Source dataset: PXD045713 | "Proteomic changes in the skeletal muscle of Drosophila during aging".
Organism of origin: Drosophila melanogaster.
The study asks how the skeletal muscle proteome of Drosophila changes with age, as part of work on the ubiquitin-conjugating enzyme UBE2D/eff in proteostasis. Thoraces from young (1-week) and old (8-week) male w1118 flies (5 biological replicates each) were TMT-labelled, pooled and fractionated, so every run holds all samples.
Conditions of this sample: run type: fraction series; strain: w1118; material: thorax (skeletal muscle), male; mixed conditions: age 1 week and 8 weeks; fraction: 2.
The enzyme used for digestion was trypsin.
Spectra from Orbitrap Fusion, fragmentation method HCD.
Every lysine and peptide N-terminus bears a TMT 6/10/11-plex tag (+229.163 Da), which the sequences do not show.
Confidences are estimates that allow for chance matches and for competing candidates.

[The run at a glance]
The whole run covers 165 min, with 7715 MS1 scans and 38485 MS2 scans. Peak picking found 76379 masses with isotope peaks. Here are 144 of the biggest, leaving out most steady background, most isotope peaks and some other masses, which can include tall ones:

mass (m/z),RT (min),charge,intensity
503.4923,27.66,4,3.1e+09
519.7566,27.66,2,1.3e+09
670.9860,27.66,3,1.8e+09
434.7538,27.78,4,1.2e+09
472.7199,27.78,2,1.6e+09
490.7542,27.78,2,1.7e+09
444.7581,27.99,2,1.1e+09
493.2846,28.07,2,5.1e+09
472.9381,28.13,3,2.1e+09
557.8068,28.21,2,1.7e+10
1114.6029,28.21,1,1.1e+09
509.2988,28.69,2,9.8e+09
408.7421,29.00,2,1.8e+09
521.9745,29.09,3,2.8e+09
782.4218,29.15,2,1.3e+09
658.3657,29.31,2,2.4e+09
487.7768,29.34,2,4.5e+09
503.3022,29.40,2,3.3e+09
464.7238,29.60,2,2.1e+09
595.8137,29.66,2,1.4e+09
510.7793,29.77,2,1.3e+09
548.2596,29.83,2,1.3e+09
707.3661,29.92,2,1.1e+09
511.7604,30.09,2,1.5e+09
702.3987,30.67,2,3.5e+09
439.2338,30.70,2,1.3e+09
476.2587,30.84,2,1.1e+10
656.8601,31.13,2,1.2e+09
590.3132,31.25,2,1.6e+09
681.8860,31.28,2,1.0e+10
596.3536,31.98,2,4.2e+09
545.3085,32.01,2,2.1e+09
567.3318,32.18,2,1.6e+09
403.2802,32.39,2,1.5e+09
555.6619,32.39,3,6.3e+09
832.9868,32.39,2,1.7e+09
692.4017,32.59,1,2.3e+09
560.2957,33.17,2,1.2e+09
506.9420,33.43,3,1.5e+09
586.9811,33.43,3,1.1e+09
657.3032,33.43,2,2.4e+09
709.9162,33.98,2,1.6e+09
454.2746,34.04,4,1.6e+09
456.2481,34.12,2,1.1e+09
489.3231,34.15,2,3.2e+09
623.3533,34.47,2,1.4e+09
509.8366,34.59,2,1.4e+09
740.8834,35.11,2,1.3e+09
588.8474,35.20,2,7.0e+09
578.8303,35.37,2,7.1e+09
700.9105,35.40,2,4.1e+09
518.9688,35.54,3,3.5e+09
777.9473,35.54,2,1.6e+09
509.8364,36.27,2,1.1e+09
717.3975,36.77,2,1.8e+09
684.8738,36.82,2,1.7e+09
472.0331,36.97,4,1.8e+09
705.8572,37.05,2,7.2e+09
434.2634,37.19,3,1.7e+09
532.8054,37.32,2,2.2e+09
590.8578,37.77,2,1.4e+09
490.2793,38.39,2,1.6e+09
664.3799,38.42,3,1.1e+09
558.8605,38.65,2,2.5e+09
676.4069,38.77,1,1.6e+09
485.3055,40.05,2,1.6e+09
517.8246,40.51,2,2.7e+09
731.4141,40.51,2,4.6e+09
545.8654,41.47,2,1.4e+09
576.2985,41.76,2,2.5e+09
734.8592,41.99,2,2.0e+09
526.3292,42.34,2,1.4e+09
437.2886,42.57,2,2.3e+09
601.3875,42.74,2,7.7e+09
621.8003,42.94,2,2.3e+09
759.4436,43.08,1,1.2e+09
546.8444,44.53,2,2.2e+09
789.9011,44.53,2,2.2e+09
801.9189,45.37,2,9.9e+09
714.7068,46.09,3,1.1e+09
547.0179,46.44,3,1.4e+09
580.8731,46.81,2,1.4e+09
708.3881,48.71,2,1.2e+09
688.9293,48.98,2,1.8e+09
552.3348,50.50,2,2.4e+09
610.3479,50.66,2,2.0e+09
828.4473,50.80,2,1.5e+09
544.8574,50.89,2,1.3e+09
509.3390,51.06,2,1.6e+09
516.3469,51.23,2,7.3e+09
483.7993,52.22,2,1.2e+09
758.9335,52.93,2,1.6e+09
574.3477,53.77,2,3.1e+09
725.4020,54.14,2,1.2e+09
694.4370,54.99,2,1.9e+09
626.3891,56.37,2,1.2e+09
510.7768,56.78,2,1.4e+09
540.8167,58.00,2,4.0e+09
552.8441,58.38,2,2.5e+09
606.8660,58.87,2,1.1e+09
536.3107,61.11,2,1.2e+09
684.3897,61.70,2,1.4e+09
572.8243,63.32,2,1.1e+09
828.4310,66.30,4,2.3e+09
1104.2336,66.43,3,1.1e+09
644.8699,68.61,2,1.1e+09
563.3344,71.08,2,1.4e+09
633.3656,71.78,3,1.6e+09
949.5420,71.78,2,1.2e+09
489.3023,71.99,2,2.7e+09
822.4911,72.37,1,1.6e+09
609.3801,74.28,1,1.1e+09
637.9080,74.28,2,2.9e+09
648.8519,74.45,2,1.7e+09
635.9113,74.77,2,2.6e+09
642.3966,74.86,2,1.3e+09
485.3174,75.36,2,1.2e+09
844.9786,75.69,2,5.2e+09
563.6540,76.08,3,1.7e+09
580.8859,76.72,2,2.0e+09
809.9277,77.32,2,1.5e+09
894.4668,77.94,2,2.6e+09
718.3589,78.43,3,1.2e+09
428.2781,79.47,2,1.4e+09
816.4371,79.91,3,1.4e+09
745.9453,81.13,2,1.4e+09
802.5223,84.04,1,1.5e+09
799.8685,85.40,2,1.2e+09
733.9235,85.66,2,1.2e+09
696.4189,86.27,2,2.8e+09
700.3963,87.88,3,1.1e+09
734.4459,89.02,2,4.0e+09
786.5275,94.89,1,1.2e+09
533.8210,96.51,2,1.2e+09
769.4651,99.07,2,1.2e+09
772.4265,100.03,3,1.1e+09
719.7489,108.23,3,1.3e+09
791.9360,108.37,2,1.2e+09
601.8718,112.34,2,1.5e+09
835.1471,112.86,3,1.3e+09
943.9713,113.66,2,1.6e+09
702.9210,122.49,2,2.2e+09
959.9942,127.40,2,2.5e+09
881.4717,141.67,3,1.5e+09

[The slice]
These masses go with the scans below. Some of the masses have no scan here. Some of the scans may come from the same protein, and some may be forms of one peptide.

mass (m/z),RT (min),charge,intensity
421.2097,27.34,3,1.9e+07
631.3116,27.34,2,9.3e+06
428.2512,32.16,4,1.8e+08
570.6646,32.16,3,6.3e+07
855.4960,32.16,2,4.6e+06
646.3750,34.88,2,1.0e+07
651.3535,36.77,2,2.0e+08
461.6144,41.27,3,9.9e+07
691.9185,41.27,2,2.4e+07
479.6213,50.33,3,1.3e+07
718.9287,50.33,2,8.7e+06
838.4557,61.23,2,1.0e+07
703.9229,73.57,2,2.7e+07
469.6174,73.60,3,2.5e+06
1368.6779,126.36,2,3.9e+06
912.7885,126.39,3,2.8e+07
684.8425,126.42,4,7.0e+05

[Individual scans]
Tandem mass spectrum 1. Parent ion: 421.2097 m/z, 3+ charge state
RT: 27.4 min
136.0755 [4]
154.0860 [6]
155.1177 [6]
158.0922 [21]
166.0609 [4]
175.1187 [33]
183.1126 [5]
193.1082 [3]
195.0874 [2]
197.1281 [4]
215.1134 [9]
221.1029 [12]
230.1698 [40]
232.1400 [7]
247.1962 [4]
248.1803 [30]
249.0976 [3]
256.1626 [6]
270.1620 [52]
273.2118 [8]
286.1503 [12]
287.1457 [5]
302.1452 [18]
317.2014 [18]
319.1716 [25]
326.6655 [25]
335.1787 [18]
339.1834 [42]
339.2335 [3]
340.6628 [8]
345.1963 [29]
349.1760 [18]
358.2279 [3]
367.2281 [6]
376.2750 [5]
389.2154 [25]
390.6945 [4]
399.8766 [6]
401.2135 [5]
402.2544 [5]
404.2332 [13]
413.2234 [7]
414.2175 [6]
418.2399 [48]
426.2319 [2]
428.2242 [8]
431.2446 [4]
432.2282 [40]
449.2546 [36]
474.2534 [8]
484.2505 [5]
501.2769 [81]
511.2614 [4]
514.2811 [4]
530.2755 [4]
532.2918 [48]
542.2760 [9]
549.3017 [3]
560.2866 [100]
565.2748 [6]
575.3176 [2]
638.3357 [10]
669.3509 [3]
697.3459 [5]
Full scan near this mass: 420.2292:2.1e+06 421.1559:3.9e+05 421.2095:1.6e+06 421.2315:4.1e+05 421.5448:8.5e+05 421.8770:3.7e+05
Leading candidate: DSQHM(ox)VSGR, confident, 99%
From: Uncharacterized protein, isoform T (10737, B7YZL3)
Fragment assignments:
- y1-17, 158.0922
- y1, 175.1187
- y2-17, 215.1134
- tag ion, 230.1698
- y2, 232.1400
- y3-17, 302.1452
- a1, 317.2014
- y3, 319.1716
- b4-17^2, 340.6628
- b1, 345.1963
- b4^2, 349.1760
- prec-64^3, 399.8766
- y4-17, 401.2135
- a2, 404.2332
- b2-18, 414.2175
- y4, 418.2399
- b2, 432.2282
- y5-64, 501.2769
- a3, 532.2918
- b3-18, 542.2760
- b3, 560.2866
- y5, 565.2748
- y6-64, 638.3357
- a4, 669.3509
- b4, 697.3459

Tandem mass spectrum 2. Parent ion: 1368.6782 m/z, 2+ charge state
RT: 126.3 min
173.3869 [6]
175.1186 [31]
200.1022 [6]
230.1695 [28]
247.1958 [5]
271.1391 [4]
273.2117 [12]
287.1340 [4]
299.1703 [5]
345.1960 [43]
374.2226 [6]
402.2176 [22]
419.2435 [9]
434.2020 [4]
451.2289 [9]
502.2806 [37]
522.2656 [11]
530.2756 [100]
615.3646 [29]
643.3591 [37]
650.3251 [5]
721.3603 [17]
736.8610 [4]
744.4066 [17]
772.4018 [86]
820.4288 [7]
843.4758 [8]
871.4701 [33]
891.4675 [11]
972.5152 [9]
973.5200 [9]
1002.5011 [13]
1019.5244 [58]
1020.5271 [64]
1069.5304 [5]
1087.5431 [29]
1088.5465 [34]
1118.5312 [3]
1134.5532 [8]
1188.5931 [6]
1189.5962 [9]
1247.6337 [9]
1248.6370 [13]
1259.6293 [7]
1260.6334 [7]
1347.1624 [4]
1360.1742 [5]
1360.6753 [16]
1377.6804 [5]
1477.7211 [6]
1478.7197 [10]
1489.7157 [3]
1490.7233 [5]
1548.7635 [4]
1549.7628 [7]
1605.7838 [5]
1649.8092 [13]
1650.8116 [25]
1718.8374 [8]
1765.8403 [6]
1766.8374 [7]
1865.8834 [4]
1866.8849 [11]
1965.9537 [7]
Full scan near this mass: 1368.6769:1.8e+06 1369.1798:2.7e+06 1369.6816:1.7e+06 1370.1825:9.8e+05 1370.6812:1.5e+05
Leading candidate: DGQIEVTDTATELDQAVAQAFER, confident, 99%
From: Uncharacterized protein, isoform T (10737, B7YZL3)
Fragment assignments:
- y1, 175.1186
- QA internal, 200.1022
- tag ion, 230.1695
- AQA internal, 271.1391
- y2-17, 287.1340
- GQI internal, 299.1703
- b1, 345.1960
- a2, 374.2226
- b2, 402.2176
- y3-17, 434.2020
- y3, 451.2289
- a3, 502.2806
- y4, 522.2656
- b3, 530.2756
- a4, 615.3646
- b4, 643.3591
- y5, 650.3251
- y6, 721.3603
- a5, 744.4066
- b5, 772.4018
- y7, 820.4288
- a6, 843.4758
- b6, 871.4701
- y8, 891.4675
- b7, 972.5152
- b7+i, 973.5200
- y9-17, 1002.5011
- y9, 1019.5244
- y9+i, 1020.5271
- b8-18, 1069.5304
- b8, 1087.5431
- b8+i, 1088.5465
- y10, 1134.5532
- b9, 1188.5931
- y11, 1247.6337
- y11+i, 1248.6370
- b10, 1259.6293
- b10+i, 1260.6334
- prec-17^2, 1360.1742
- b11, 1360.6753
- y13, 1477.7211
- y13+i, 1478.7197
- b12, 1489.7157
- y14, 1548.7635
- y14+i, 1549.7628
- y15, 1649.8092
- y15+i, 1650.8116
- y17, 1865.8834

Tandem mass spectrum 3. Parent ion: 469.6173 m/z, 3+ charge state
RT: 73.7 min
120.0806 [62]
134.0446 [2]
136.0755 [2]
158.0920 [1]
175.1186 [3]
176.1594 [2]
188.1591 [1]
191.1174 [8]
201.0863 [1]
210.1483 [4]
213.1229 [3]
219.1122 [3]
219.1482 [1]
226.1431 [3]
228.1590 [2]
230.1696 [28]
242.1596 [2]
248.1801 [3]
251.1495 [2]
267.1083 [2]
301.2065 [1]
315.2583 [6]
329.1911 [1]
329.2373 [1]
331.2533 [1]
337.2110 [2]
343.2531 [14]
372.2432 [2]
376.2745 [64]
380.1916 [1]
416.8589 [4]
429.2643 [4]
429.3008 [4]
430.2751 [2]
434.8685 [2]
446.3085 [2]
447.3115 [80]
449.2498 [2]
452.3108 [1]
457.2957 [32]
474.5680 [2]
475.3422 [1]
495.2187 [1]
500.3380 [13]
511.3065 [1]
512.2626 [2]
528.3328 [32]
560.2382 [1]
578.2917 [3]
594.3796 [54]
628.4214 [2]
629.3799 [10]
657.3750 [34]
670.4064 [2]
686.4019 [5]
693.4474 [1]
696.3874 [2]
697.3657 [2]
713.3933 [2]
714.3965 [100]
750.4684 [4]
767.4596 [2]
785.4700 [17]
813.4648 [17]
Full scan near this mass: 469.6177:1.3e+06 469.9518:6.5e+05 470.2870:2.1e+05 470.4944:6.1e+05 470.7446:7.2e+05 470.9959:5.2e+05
Leading candidate: LNAEGVFAK, confident, 99%
From: Fatty acid synthase (FASN1, B7Z001)
Fragment assignments:
- imm(F), 120.0806
- FA-28 internal, 191.1174
- AE internal, 201.0863
- FA internal, 219.1122
- tag ion, 230.1696
- a1, 315.2583
- b1, 343.2531
- y1, 376.2745
- a2, 429.3008
- y2, 447.3115
- b2, 457.2957
- a3, 500.3380
- b3-17, 511.3065
- b3, 528.3328
- y3, 594.3796
- a4, 629.3799
- b4, 657.3750
- a5, 686.4019
- y4, 693.4474
- b5-18, 696.3874
- b5-17, 697.3657
- b5, 714.3965
- y5, 750.4684
- a6, 785.4700
- b6, 813.4648

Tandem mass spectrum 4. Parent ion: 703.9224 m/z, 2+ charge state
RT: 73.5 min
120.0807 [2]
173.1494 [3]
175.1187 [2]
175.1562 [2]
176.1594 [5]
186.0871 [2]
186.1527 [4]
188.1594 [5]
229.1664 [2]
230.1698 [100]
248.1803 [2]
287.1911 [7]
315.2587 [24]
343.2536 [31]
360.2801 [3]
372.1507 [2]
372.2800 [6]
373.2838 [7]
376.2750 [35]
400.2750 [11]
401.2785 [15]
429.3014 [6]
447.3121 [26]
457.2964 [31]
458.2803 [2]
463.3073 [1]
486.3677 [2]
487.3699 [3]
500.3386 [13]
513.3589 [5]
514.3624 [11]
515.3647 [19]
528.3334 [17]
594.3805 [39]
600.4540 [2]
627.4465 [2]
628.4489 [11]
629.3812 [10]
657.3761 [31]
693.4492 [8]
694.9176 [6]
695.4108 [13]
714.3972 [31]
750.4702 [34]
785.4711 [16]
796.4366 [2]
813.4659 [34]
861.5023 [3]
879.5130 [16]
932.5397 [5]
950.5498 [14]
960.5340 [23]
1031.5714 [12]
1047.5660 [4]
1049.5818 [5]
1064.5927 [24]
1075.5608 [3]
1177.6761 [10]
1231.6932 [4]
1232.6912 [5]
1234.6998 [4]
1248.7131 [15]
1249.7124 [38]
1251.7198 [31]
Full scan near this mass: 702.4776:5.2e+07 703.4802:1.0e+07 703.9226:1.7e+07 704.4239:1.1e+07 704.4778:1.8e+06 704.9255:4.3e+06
Same neutral mass as scan 3, at another charge and at about the same time. Shared peaks include that scan's b4, b5, b6, y1, y2, y3, y4 and y5.
Leading candidate: LNAEGVFAK, confident, 99%
From: Fatty acid synthase (FASN1, B7Z001)
Fragment assignments:
- imm(F), 120.0807
- NA internal, 186.0871
- tag ion, 230.1698
- a1, 315.2587
- b1, 343.2536
- NAEG internal, 372.1507
- y1, 376.2750
- a2, 429.3014
- y2, 447.3121
- b2, 457.2964
- a3, 500.3386
- b3, 528.3334
- y3, 594.3805
- a4, 629.3812
- b4, 657.3761
- y4, 693.4492
- prec-18^2, 694.9176
- prec-17^2, 695.4108
- b5, 714.3972
- y5, 750.4702
- a6, 785.4711
- b6-17, 796.4366
- b6, 813.4659
- y6-18, 861.5023
- y6, 879.5130
- y7-18, 932.5397
- y7, 950.5498
- b7, 960.5340
- b8, 1031.5714
- y8-17, 1047.5660
- y8, 1064.5927

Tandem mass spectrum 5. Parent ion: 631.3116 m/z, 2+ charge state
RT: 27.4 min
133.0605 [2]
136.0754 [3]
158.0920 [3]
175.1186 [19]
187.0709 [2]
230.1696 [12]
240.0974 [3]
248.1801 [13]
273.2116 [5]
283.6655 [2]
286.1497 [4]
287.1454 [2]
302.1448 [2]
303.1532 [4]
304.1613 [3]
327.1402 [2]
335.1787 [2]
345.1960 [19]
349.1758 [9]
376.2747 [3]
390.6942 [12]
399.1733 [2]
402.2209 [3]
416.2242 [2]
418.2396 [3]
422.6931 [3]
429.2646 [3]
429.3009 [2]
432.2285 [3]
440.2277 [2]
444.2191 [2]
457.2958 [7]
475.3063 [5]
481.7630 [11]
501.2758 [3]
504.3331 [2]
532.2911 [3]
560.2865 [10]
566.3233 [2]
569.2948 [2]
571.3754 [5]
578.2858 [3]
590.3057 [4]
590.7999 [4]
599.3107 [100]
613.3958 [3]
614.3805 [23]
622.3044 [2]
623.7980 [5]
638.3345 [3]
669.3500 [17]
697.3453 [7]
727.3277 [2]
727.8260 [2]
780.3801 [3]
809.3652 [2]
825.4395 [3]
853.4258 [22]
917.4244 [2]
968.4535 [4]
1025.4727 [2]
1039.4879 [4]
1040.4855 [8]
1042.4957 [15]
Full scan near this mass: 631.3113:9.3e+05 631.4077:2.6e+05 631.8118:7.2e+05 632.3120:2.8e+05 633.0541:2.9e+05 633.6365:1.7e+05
The same neutral mass as scan 1, in a different charge state and at about the same time. Recurring here: scan 1's b1, b2, b3, b4, b4^2, y1 and y4.
Leading candidate: DSQHM(ox)VSGR, confident, 99%
From: Uncharacterized protein, isoform T (10737, B7YZL3)
Fragment assignments:
- y1-17, 158.0920
- y1, 175.1186
- tag ion, 230.1696
- y3-17, 302.1448
- b1, 345.1960
- b4^2, 349.1758
- y4, 418.2396
- b5^2, 422.6931
- b2, 432.2285
- y5-64, 501.2758
- a3, 532.2911
- b3, 560.2865
- prec-64^2, 599.3107
- prec-18^2, 622.3044
- y6-64, 638.3345
- a4, 669.3500
- b4, 697.3453
- b5-64, 780.3801
- y8-64, 853.4258
- y8, 917.4244

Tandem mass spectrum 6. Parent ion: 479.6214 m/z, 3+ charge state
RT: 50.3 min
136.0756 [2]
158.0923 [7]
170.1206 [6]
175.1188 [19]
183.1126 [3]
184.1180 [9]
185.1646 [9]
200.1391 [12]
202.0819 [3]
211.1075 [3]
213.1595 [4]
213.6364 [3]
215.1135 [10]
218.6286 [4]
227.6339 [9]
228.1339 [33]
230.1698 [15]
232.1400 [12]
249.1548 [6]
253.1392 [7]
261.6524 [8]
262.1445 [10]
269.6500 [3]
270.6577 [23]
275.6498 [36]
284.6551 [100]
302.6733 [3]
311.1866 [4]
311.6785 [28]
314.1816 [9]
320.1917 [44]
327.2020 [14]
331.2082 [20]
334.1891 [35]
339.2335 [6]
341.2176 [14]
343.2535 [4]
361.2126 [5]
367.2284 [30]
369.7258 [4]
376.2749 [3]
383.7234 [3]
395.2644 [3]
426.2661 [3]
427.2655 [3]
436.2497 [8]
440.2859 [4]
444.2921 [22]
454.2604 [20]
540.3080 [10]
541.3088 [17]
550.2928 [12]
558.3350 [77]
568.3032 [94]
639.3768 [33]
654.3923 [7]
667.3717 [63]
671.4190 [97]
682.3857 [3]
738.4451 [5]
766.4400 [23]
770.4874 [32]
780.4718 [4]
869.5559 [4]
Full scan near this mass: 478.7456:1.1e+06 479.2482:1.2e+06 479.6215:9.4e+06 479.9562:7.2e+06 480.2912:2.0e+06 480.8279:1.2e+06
Leading candidate: HSNVVINLVGR, confident, 99%
From: NADH dehydrogenase [ubiquinone] 1 alpha subcomplex subunit 9, mitochondrial (CG6020-RA, A0A024E3A5)
Fragment assignments:
- y1-17, 158.0923
- y1, 175.1188
- b1^2, 184.1180
- VI-28 internal, 185.1646
- IN-28 internal, 200.1391
- SN internal, 202.0819
- VI internal, 213.1595
- y2-17, 215.1135
- b2-18^2, 218.6286
- b2^2, 227.6339
- IN internal, 228.1339
- tag ion, 230.1698
- y2, 232.1400
- b3-18^2, 275.6498
- b3^2, 284.6551
- y3-17, 314.1816
- VIN internal, 327.2020
- y3, 331.2082
- b4^2, 334.1891
- a1, 339.2335
- INL internal, 341.2176
- b1, 367.2284
- b5^2, 383.7234
- a2, 426.2661
- y4-17, 427.2655
- b2-18, 436.2497
- VINL internal, 440.2859
- y4, 444.2921
- b2, 454.2604
- a3, 540.3080
- y5-17, 541.3088
- b3-18, 550.2928
- y5, 558.3350
- b3, 568.3032
- a4, 639.3768
- y6-17, 654.3923
- b4, 667.3717
- y6, 671.4190
- a5, 738.4451
- b5, 766.4400
- y7, 770.4874
- y8, 869.5559

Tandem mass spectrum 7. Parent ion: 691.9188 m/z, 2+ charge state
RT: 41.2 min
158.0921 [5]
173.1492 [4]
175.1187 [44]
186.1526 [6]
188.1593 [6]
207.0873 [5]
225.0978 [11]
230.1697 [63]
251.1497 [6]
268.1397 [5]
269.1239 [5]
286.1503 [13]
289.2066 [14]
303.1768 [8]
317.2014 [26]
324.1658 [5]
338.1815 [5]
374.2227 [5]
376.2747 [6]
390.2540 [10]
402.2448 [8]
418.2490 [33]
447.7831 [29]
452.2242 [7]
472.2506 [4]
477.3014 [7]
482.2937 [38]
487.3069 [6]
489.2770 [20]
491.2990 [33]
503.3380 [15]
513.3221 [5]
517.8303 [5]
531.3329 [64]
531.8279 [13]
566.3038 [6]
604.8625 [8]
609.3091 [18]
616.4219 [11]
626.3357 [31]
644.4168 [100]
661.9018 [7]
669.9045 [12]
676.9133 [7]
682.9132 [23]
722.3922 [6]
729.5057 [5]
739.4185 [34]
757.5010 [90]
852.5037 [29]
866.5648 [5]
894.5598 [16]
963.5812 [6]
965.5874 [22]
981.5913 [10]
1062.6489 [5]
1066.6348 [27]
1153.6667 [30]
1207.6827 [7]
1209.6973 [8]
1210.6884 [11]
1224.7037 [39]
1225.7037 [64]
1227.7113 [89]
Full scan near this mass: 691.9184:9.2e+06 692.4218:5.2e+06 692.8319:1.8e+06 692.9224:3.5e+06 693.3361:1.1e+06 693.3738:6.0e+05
Leading candidate: STLIIHSVQR, confident, 99%
From: Uncharacterized protein, isoform T (10737, B7YZL3)
Fragment assignments:
- y1-17, 158.0921
- y1, 175.1187
- HS-18 internal, 207.0873
- HS internal, 225.0978
- tag ion, 230.1697
- IH internal, 251.1497
- y2-17, 286.1503
- a1, 289.2066
- y2, 303.1768
- b1, 317.2014
- HSV internal, 324.1658
- IHS internal, 338.1815
- a2, 390.2540
- y3, 402.2448
- b2, 418.2490
- b6^2, 447.7831
- HSVQ internal, 452.2242
- y4-17, 472.2506
- b7-18^2, 482.2937
- y4, 489.2770
- b7^2, 491.2990
- a3, 503.3380
- b3-18, 513.3221
- b3, 531.3329
- b8-18^2, 531.8279
- b9^2, 604.8625
- y5-17, 609.3091
- a4, 616.4219
- y5, 626.3357
- b4, 644.4168
- prec-18^2, 682.9132
- y6-17, 722.3922
- a5, 729.5057
- y6, 739.4185
- b5, 757.5010
- y7, 852.5037
- a6, 866.5648
- b6, 894.5598
- b7-18, 963.5812
- y8, 965.5874
- b7, 981.5913
- b8-18, 1062.6489
- y9, 1066.6348

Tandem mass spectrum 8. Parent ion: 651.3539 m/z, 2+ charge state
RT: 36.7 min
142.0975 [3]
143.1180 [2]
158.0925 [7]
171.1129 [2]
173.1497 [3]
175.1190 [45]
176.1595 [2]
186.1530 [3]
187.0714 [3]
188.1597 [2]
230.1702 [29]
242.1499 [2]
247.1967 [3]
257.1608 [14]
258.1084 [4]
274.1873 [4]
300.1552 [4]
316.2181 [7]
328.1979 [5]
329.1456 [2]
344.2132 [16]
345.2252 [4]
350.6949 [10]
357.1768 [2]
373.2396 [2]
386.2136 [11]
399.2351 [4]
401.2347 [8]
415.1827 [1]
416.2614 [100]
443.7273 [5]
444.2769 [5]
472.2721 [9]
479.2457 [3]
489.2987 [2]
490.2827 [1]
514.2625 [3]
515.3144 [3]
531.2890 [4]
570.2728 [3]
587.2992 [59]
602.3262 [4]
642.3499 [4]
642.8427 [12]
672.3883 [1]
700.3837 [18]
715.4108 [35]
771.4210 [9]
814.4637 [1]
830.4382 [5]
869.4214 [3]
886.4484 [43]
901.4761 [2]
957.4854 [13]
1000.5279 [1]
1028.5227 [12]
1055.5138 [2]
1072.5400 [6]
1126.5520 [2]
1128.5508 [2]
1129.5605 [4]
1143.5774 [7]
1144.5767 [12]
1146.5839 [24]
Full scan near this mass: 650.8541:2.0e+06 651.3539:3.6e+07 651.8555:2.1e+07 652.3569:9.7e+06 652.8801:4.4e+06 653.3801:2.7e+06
Leading candidate: NGADLADAAVR, confident, 99%
From: Uncharacterized protein, isoform T (10737, B7YZL3)
Fragment assignments:
- AV-28 internal, 143.1180
- y1-17, 158.0925
- AV internal, 171.1129
- y1, 175.1190
- AD internal, 187.0714
- tag ion, 230.1702
- AAV internal, 242.1499
- y2-17, 257.1608
- ADA internal, 258.1084
- y2, 274.1873
- ADL internal, 300.1552
- a1, 316.2181
- y3-17, 328.1979
- ADAA internal, 329.1456
- b1, 344.2132
- y3, 345.2252
- GADL internal, 357.1768
- a2, 373.2396
- y4-17, 399.2351
- b2, 401.2347
- DLAD internal, 415.1827
- y4, 416.2614
- a3, 444.2769
- b3, 472.2721
- y5-17, 514.2625
- y5, 531.2890
- b4-17, 570.2728
- b4, 587.2992
- y6, 602.3262
- prec-18^2, 642.3499
- prec-17^2, 642.8427
- a5, 672.3883
- b5, 700.3837
- y7, 715.4108
- b6, 771.4210
- y8, 830.4382
- b7-17, 869.4214
- b7, 886.4484
- y9, 901.4761
- b8, 957.4854
- a9, 1000.5279
- b9, 1028.5227

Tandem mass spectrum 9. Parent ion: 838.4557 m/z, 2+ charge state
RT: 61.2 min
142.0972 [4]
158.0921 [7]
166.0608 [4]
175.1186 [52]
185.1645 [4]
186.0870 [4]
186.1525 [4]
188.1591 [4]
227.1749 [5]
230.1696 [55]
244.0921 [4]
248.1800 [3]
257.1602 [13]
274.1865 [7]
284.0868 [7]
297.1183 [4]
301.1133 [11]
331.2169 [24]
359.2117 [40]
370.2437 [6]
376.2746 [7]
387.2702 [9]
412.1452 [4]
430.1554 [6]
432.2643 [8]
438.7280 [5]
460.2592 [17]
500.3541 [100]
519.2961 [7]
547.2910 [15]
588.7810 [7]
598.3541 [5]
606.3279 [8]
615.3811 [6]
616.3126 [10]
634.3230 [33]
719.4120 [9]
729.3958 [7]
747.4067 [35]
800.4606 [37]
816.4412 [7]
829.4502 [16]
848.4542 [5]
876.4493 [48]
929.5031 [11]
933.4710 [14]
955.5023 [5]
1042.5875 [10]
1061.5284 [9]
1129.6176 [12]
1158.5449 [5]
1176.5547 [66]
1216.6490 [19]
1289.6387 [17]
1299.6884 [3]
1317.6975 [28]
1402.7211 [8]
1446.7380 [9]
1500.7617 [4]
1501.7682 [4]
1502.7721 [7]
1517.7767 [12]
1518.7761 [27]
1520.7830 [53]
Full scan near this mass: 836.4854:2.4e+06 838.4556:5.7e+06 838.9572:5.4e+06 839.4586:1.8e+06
Leading candidate: ETSSLEGQDLLVR, confident, 99%
From: carboxylesterase (alpha-Est2, Q961N0)
Fragment assignments:
- y1-17, 158.0921
- y1, 175.1186
- GQ internal, 186.0870
- LL internal, 227.1749
- tag ion, 230.1696
- QD internal, 244.0921
- y2-17, 257.1602
- y2, 274.1865
- GQD internal, 301.1133
- a1, 331.2169
- b1, 359.2117
- y3-17, 370.2437
- y3, 387.2702
- EGQD internal, 430.1554
- a2, 432.2643
- b2, 460.2592
- y4, 500.3541
- a3, 519.2961
- b3, 547.2910
- y5-17, 598.3541
- a4, 606.3279
- y5, 615.3811
- b4-18, 616.3126
- b4, 634.3230
- a5, 719.4120
- b5-18, 729.3958
- b5, 747.4067
- y7, 800.4606
- prec-18^2, 829.4502
- a6, 848.4542
- b6, 876.4493
- y8, 929.5031
- b7, 933.4710
- y9, 1042.5875
- b8, 1061.5284
- y10, 1129.6176
- b9-18, 1158.5449
- b9, 1176.5547
- y11, 1216.6490
- b10, 1289.6387
- y12-18, 1299.6884
- y12, 1317.6975
- b11, 1402.7211

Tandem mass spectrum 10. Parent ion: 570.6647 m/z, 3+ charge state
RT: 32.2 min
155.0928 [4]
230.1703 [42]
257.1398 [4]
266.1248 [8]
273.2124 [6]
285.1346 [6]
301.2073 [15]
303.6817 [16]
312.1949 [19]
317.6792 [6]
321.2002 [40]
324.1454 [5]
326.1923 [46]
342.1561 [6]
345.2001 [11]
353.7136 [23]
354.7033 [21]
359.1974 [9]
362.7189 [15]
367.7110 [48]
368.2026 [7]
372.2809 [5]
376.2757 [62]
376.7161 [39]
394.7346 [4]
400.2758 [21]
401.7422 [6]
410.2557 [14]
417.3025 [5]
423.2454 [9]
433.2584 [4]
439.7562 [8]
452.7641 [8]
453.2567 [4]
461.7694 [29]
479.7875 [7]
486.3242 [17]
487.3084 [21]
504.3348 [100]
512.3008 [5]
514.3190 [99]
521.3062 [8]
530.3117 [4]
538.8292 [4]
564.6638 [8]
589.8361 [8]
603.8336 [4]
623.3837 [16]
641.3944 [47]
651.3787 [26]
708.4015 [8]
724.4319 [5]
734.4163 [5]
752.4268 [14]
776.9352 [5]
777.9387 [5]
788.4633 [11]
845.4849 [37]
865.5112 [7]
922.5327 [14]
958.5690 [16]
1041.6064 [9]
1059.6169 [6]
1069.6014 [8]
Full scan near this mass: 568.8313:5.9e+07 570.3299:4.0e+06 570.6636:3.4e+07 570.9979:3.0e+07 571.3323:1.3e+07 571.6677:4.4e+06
Leading candidate: AVNHTLGFHQK, confident, 99%
From: GH23568p (parvin, Q9VWD0)
Fragment assignments:
- tag ion, 230.1703
- FH-28 internal, 257.1398
- HQ internal, 266.1248
- a1, 273.2124
- FH internal, 285.1346
- b1, 301.2073
- b4-17^2, 317.6792
- y3^2, 321.2002
- b4^2, 326.1923
- GFH internal, 342.1561
- b5-18^2, 367.7110
- b5-17^2, 368.2026
- a2, 372.2809
- y1, 376.2757
- b5^2, 376.7161
- y4^2, 394.7346
- b2, 400.2758
- y5^2, 423.2454
- b6^2, 433.2584
- b7-18^2, 452.7641
- b7-17^2, 453.2567
- b7^2, 461.7694
- y6^2, 479.7875
- a3, 486.3242
- y2-17, 487.3084
- y2, 504.3348
- b3, 514.3190
- y7-18^2, 521.3062
- y7^2, 530.3117
- prec-18^3, 564.6638
- y8-18^2, 589.8361
- b9^2, 603.8336
- y3-18, 623.3837
- y3, 641.3944
- b4, 651.3787
- a5, 724.4319
- b5-18, 734.4163
- b5, 752.4268
- y4, 788.4633
- y5, 845.4849
- b6, 865.5112
- b7, 922.5327
- y6, 958.5690
- y7-18, 1041.6064
- y7, 1059.6169
- b8, 1069.6014

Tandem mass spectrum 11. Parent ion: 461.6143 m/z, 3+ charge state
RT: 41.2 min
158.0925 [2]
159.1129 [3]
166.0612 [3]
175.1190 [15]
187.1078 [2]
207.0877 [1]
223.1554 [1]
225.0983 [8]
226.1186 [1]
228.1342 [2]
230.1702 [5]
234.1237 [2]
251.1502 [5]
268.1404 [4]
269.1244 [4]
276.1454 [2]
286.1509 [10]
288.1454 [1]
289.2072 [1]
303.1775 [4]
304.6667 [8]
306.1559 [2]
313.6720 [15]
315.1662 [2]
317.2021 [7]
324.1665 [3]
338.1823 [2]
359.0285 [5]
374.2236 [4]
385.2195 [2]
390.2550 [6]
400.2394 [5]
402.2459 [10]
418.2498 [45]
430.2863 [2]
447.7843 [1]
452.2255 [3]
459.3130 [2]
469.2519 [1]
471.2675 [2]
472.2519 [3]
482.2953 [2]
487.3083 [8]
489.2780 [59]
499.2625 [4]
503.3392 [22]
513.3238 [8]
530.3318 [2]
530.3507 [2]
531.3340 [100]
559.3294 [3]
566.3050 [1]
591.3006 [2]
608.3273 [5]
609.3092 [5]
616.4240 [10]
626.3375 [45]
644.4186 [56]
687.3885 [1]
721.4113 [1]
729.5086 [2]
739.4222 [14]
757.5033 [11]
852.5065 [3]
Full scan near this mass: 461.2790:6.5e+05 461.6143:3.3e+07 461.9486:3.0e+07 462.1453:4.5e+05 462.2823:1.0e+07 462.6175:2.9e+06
Same neutral mass as scan 7, at another charge and at about the same time. Recurring here: that scan's b6^2, y1, y2, y3, y4, y5, y6 and y7.
Leading candidate: STLIIHSVQR, confident, 99%
From: Uncharacterized protein, isoform T (10737, B7YZL3)
Fragment assignments:
- y1-17, 158.0925
- SV-28 internal, 159.1129
- y1, 175.1190
- SV internal, 187.1078
- HS-18 internal, 207.0877
- IH-28 internal, 223.1554
- HS internal, 225.0983
- VQ internal, 228.1342
- tag ion, 230.1702
- IH internal, 251.1502
- y2-17, 286.1509
- a1, 289.2072
- y2, 303.1775
- y5-18^2, 304.6667
- HSV-18 internal, 306.1559
- y5^2, 313.6720
- SVQ internal, 315.1662
- b1, 317.2021
- HSV internal, 324.1665
- IHS internal, 338.1823
- y3-17, 385.2195
- a2, 390.2550
- b2-18, 400.2394
- y3, 402.2459
- b2, 418.2498
- b6^2, 447.7843
- HSVQ internal, 452.2255
- y4-18, 471.2675
- y4-17, 472.2519
- b7-18^2, 482.2953
- y4, 489.2780
- a3, 503.3392
- b3-18, 513.3238
- b3, 531.3340
- y5-18, 608.3273
- y5-17, 609.3092
- a4, 616.4240
- y5, 626.3375
- b4, 644.4186
- y6-18, 721.4113
- a5, 729.5086
- y6, 739.4222
- b5, 757.5033
- y7, 852.5065

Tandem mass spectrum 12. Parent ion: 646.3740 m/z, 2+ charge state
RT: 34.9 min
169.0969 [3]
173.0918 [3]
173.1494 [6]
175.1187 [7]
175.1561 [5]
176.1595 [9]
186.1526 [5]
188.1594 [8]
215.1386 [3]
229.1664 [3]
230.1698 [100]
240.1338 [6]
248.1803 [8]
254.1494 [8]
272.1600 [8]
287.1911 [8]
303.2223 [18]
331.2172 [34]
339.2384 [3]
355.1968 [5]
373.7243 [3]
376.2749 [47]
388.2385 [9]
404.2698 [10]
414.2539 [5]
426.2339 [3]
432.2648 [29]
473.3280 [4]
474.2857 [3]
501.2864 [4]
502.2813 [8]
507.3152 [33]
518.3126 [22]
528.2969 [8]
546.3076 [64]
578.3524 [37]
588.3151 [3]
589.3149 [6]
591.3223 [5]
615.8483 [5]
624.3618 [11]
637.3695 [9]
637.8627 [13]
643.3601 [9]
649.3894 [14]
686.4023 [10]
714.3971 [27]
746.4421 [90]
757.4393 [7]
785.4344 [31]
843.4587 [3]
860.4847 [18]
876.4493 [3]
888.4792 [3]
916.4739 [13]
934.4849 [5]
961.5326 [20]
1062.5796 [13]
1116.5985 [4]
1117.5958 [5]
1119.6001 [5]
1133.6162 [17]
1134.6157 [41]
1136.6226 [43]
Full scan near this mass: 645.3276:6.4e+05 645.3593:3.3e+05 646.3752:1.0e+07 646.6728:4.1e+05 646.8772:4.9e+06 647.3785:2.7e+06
Leading candidate: TTNPAAMK, confident, 99%
From: NADH dehydrogenase [ubiquinone] 1 alpha subcomplex subunit 9, mitochondrial (CG6020-RA, A0A024E3A5)
Fragment assignments:
- PA internal, 169.0969
- tag ion, 230.1698
- PAA internal, 240.1338
- a1, 303.2223
- b1, 331.2172
- y5^2, 373.7243
- y1, 376.2749
- a2, 404.2698
- b2-18, 414.2539
- b2, 432.2648
- y2, 507.3152
- a3, 518.3126
- b3-18, 528.2969
- b3, 546.3076
- y3, 578.3524
- prec-18^2, 637.3695
- prec-17^2, 637.8627
- b4, 643.3601
- y4, 649.3894
- a5, 686.4023
- b5, 714.3971
- y5, 746.4421
- a6, 757.4393
- b6, 785.4344
- y6-17, 843.4587
- y6, 860.4847
- a7, 888.4792
- b7, 916.4739
- y7, 961.5326

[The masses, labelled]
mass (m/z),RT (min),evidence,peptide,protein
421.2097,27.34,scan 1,DSQHM(ox)VSGR,"Uncharacterized protein, isoform T (B7YZL3)"
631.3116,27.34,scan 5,DSQHM(ox)VSGR,"Uncharacterized protein, isoform T (B7YZL3)"
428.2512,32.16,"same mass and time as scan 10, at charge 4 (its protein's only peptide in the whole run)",AVNHTLGFHQK,parvin (rests on one peptide)
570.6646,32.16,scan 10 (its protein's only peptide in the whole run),AVNHTLGFHQK,parvin (rests on one peptide)
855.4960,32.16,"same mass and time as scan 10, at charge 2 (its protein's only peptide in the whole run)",AVNHTLGFHQK,parvin (rests on one peptide)
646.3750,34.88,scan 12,TTNPAAMK,"NADH dehydrogenase [ubiquinone] 1 alpha subcomplex subunit 9, mitochondrial (A0A024E3A5)"
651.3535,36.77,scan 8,NGADLADAAVR,"Uncharacterized protein, isoform T (B7YZL3)"
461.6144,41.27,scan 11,STLIIHSVQR,"Uncharacterized protein, isoform T (B7YZL3)"
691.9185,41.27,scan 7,STLIIHSVQR,"Uncharacterized protein, isoform T (B7YZL3)"
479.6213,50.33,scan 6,HSNVVINLVGR,"NADH dehydrogenase [ubiquinone] 1 alpha subcomplex subunit 9, mitochondrial (A0A024E3A5)"
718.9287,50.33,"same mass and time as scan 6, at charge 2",HSNVVINLVGR,"NADH dehydrogenase [ubiquinone] 1 alpha subcomplex subunit 9, mitochondrial (A0A024E3A5)"
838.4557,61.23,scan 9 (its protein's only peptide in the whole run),ETSSLEGQDLLVR,alpha-Est2 (rests on one peptide)
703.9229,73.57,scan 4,LNAEGVFAK,FASN1
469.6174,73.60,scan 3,LNAEGVFAK,FASN1
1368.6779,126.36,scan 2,DGQIEVTDTATELDQAVAQAFER,"Uncharacterized protein, isoform T (B7YZL3)"
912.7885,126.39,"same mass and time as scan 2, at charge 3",DGQIEVTDTATELDQAVAQAFER,"Uncharacterized protein, isoform T (B7YZL3)"
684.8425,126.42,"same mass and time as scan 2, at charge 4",DGQIEVTDTATELDQAVAQAFER,"Uncharacterized protein, isoform T (B7YZL3)"

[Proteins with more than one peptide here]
- Scans 1, 2, 5, 7, 8 and 11: 4 peptides of Uncharacterized protein, isoform T (10737, B7YZL3). These scans cover residues 382-390, 540-550, 569-578 and 593-615 of its 955 residues.
- Scans 6 and 12: 2 peptides of NADH dehydrogenase [ubiquinone] 1 alpha subcomplex subunit 9, mitochondrial (CG6020-RA, A0A024E3A5). These scans cover residues 45-52 and 132-142 of its 416 residues.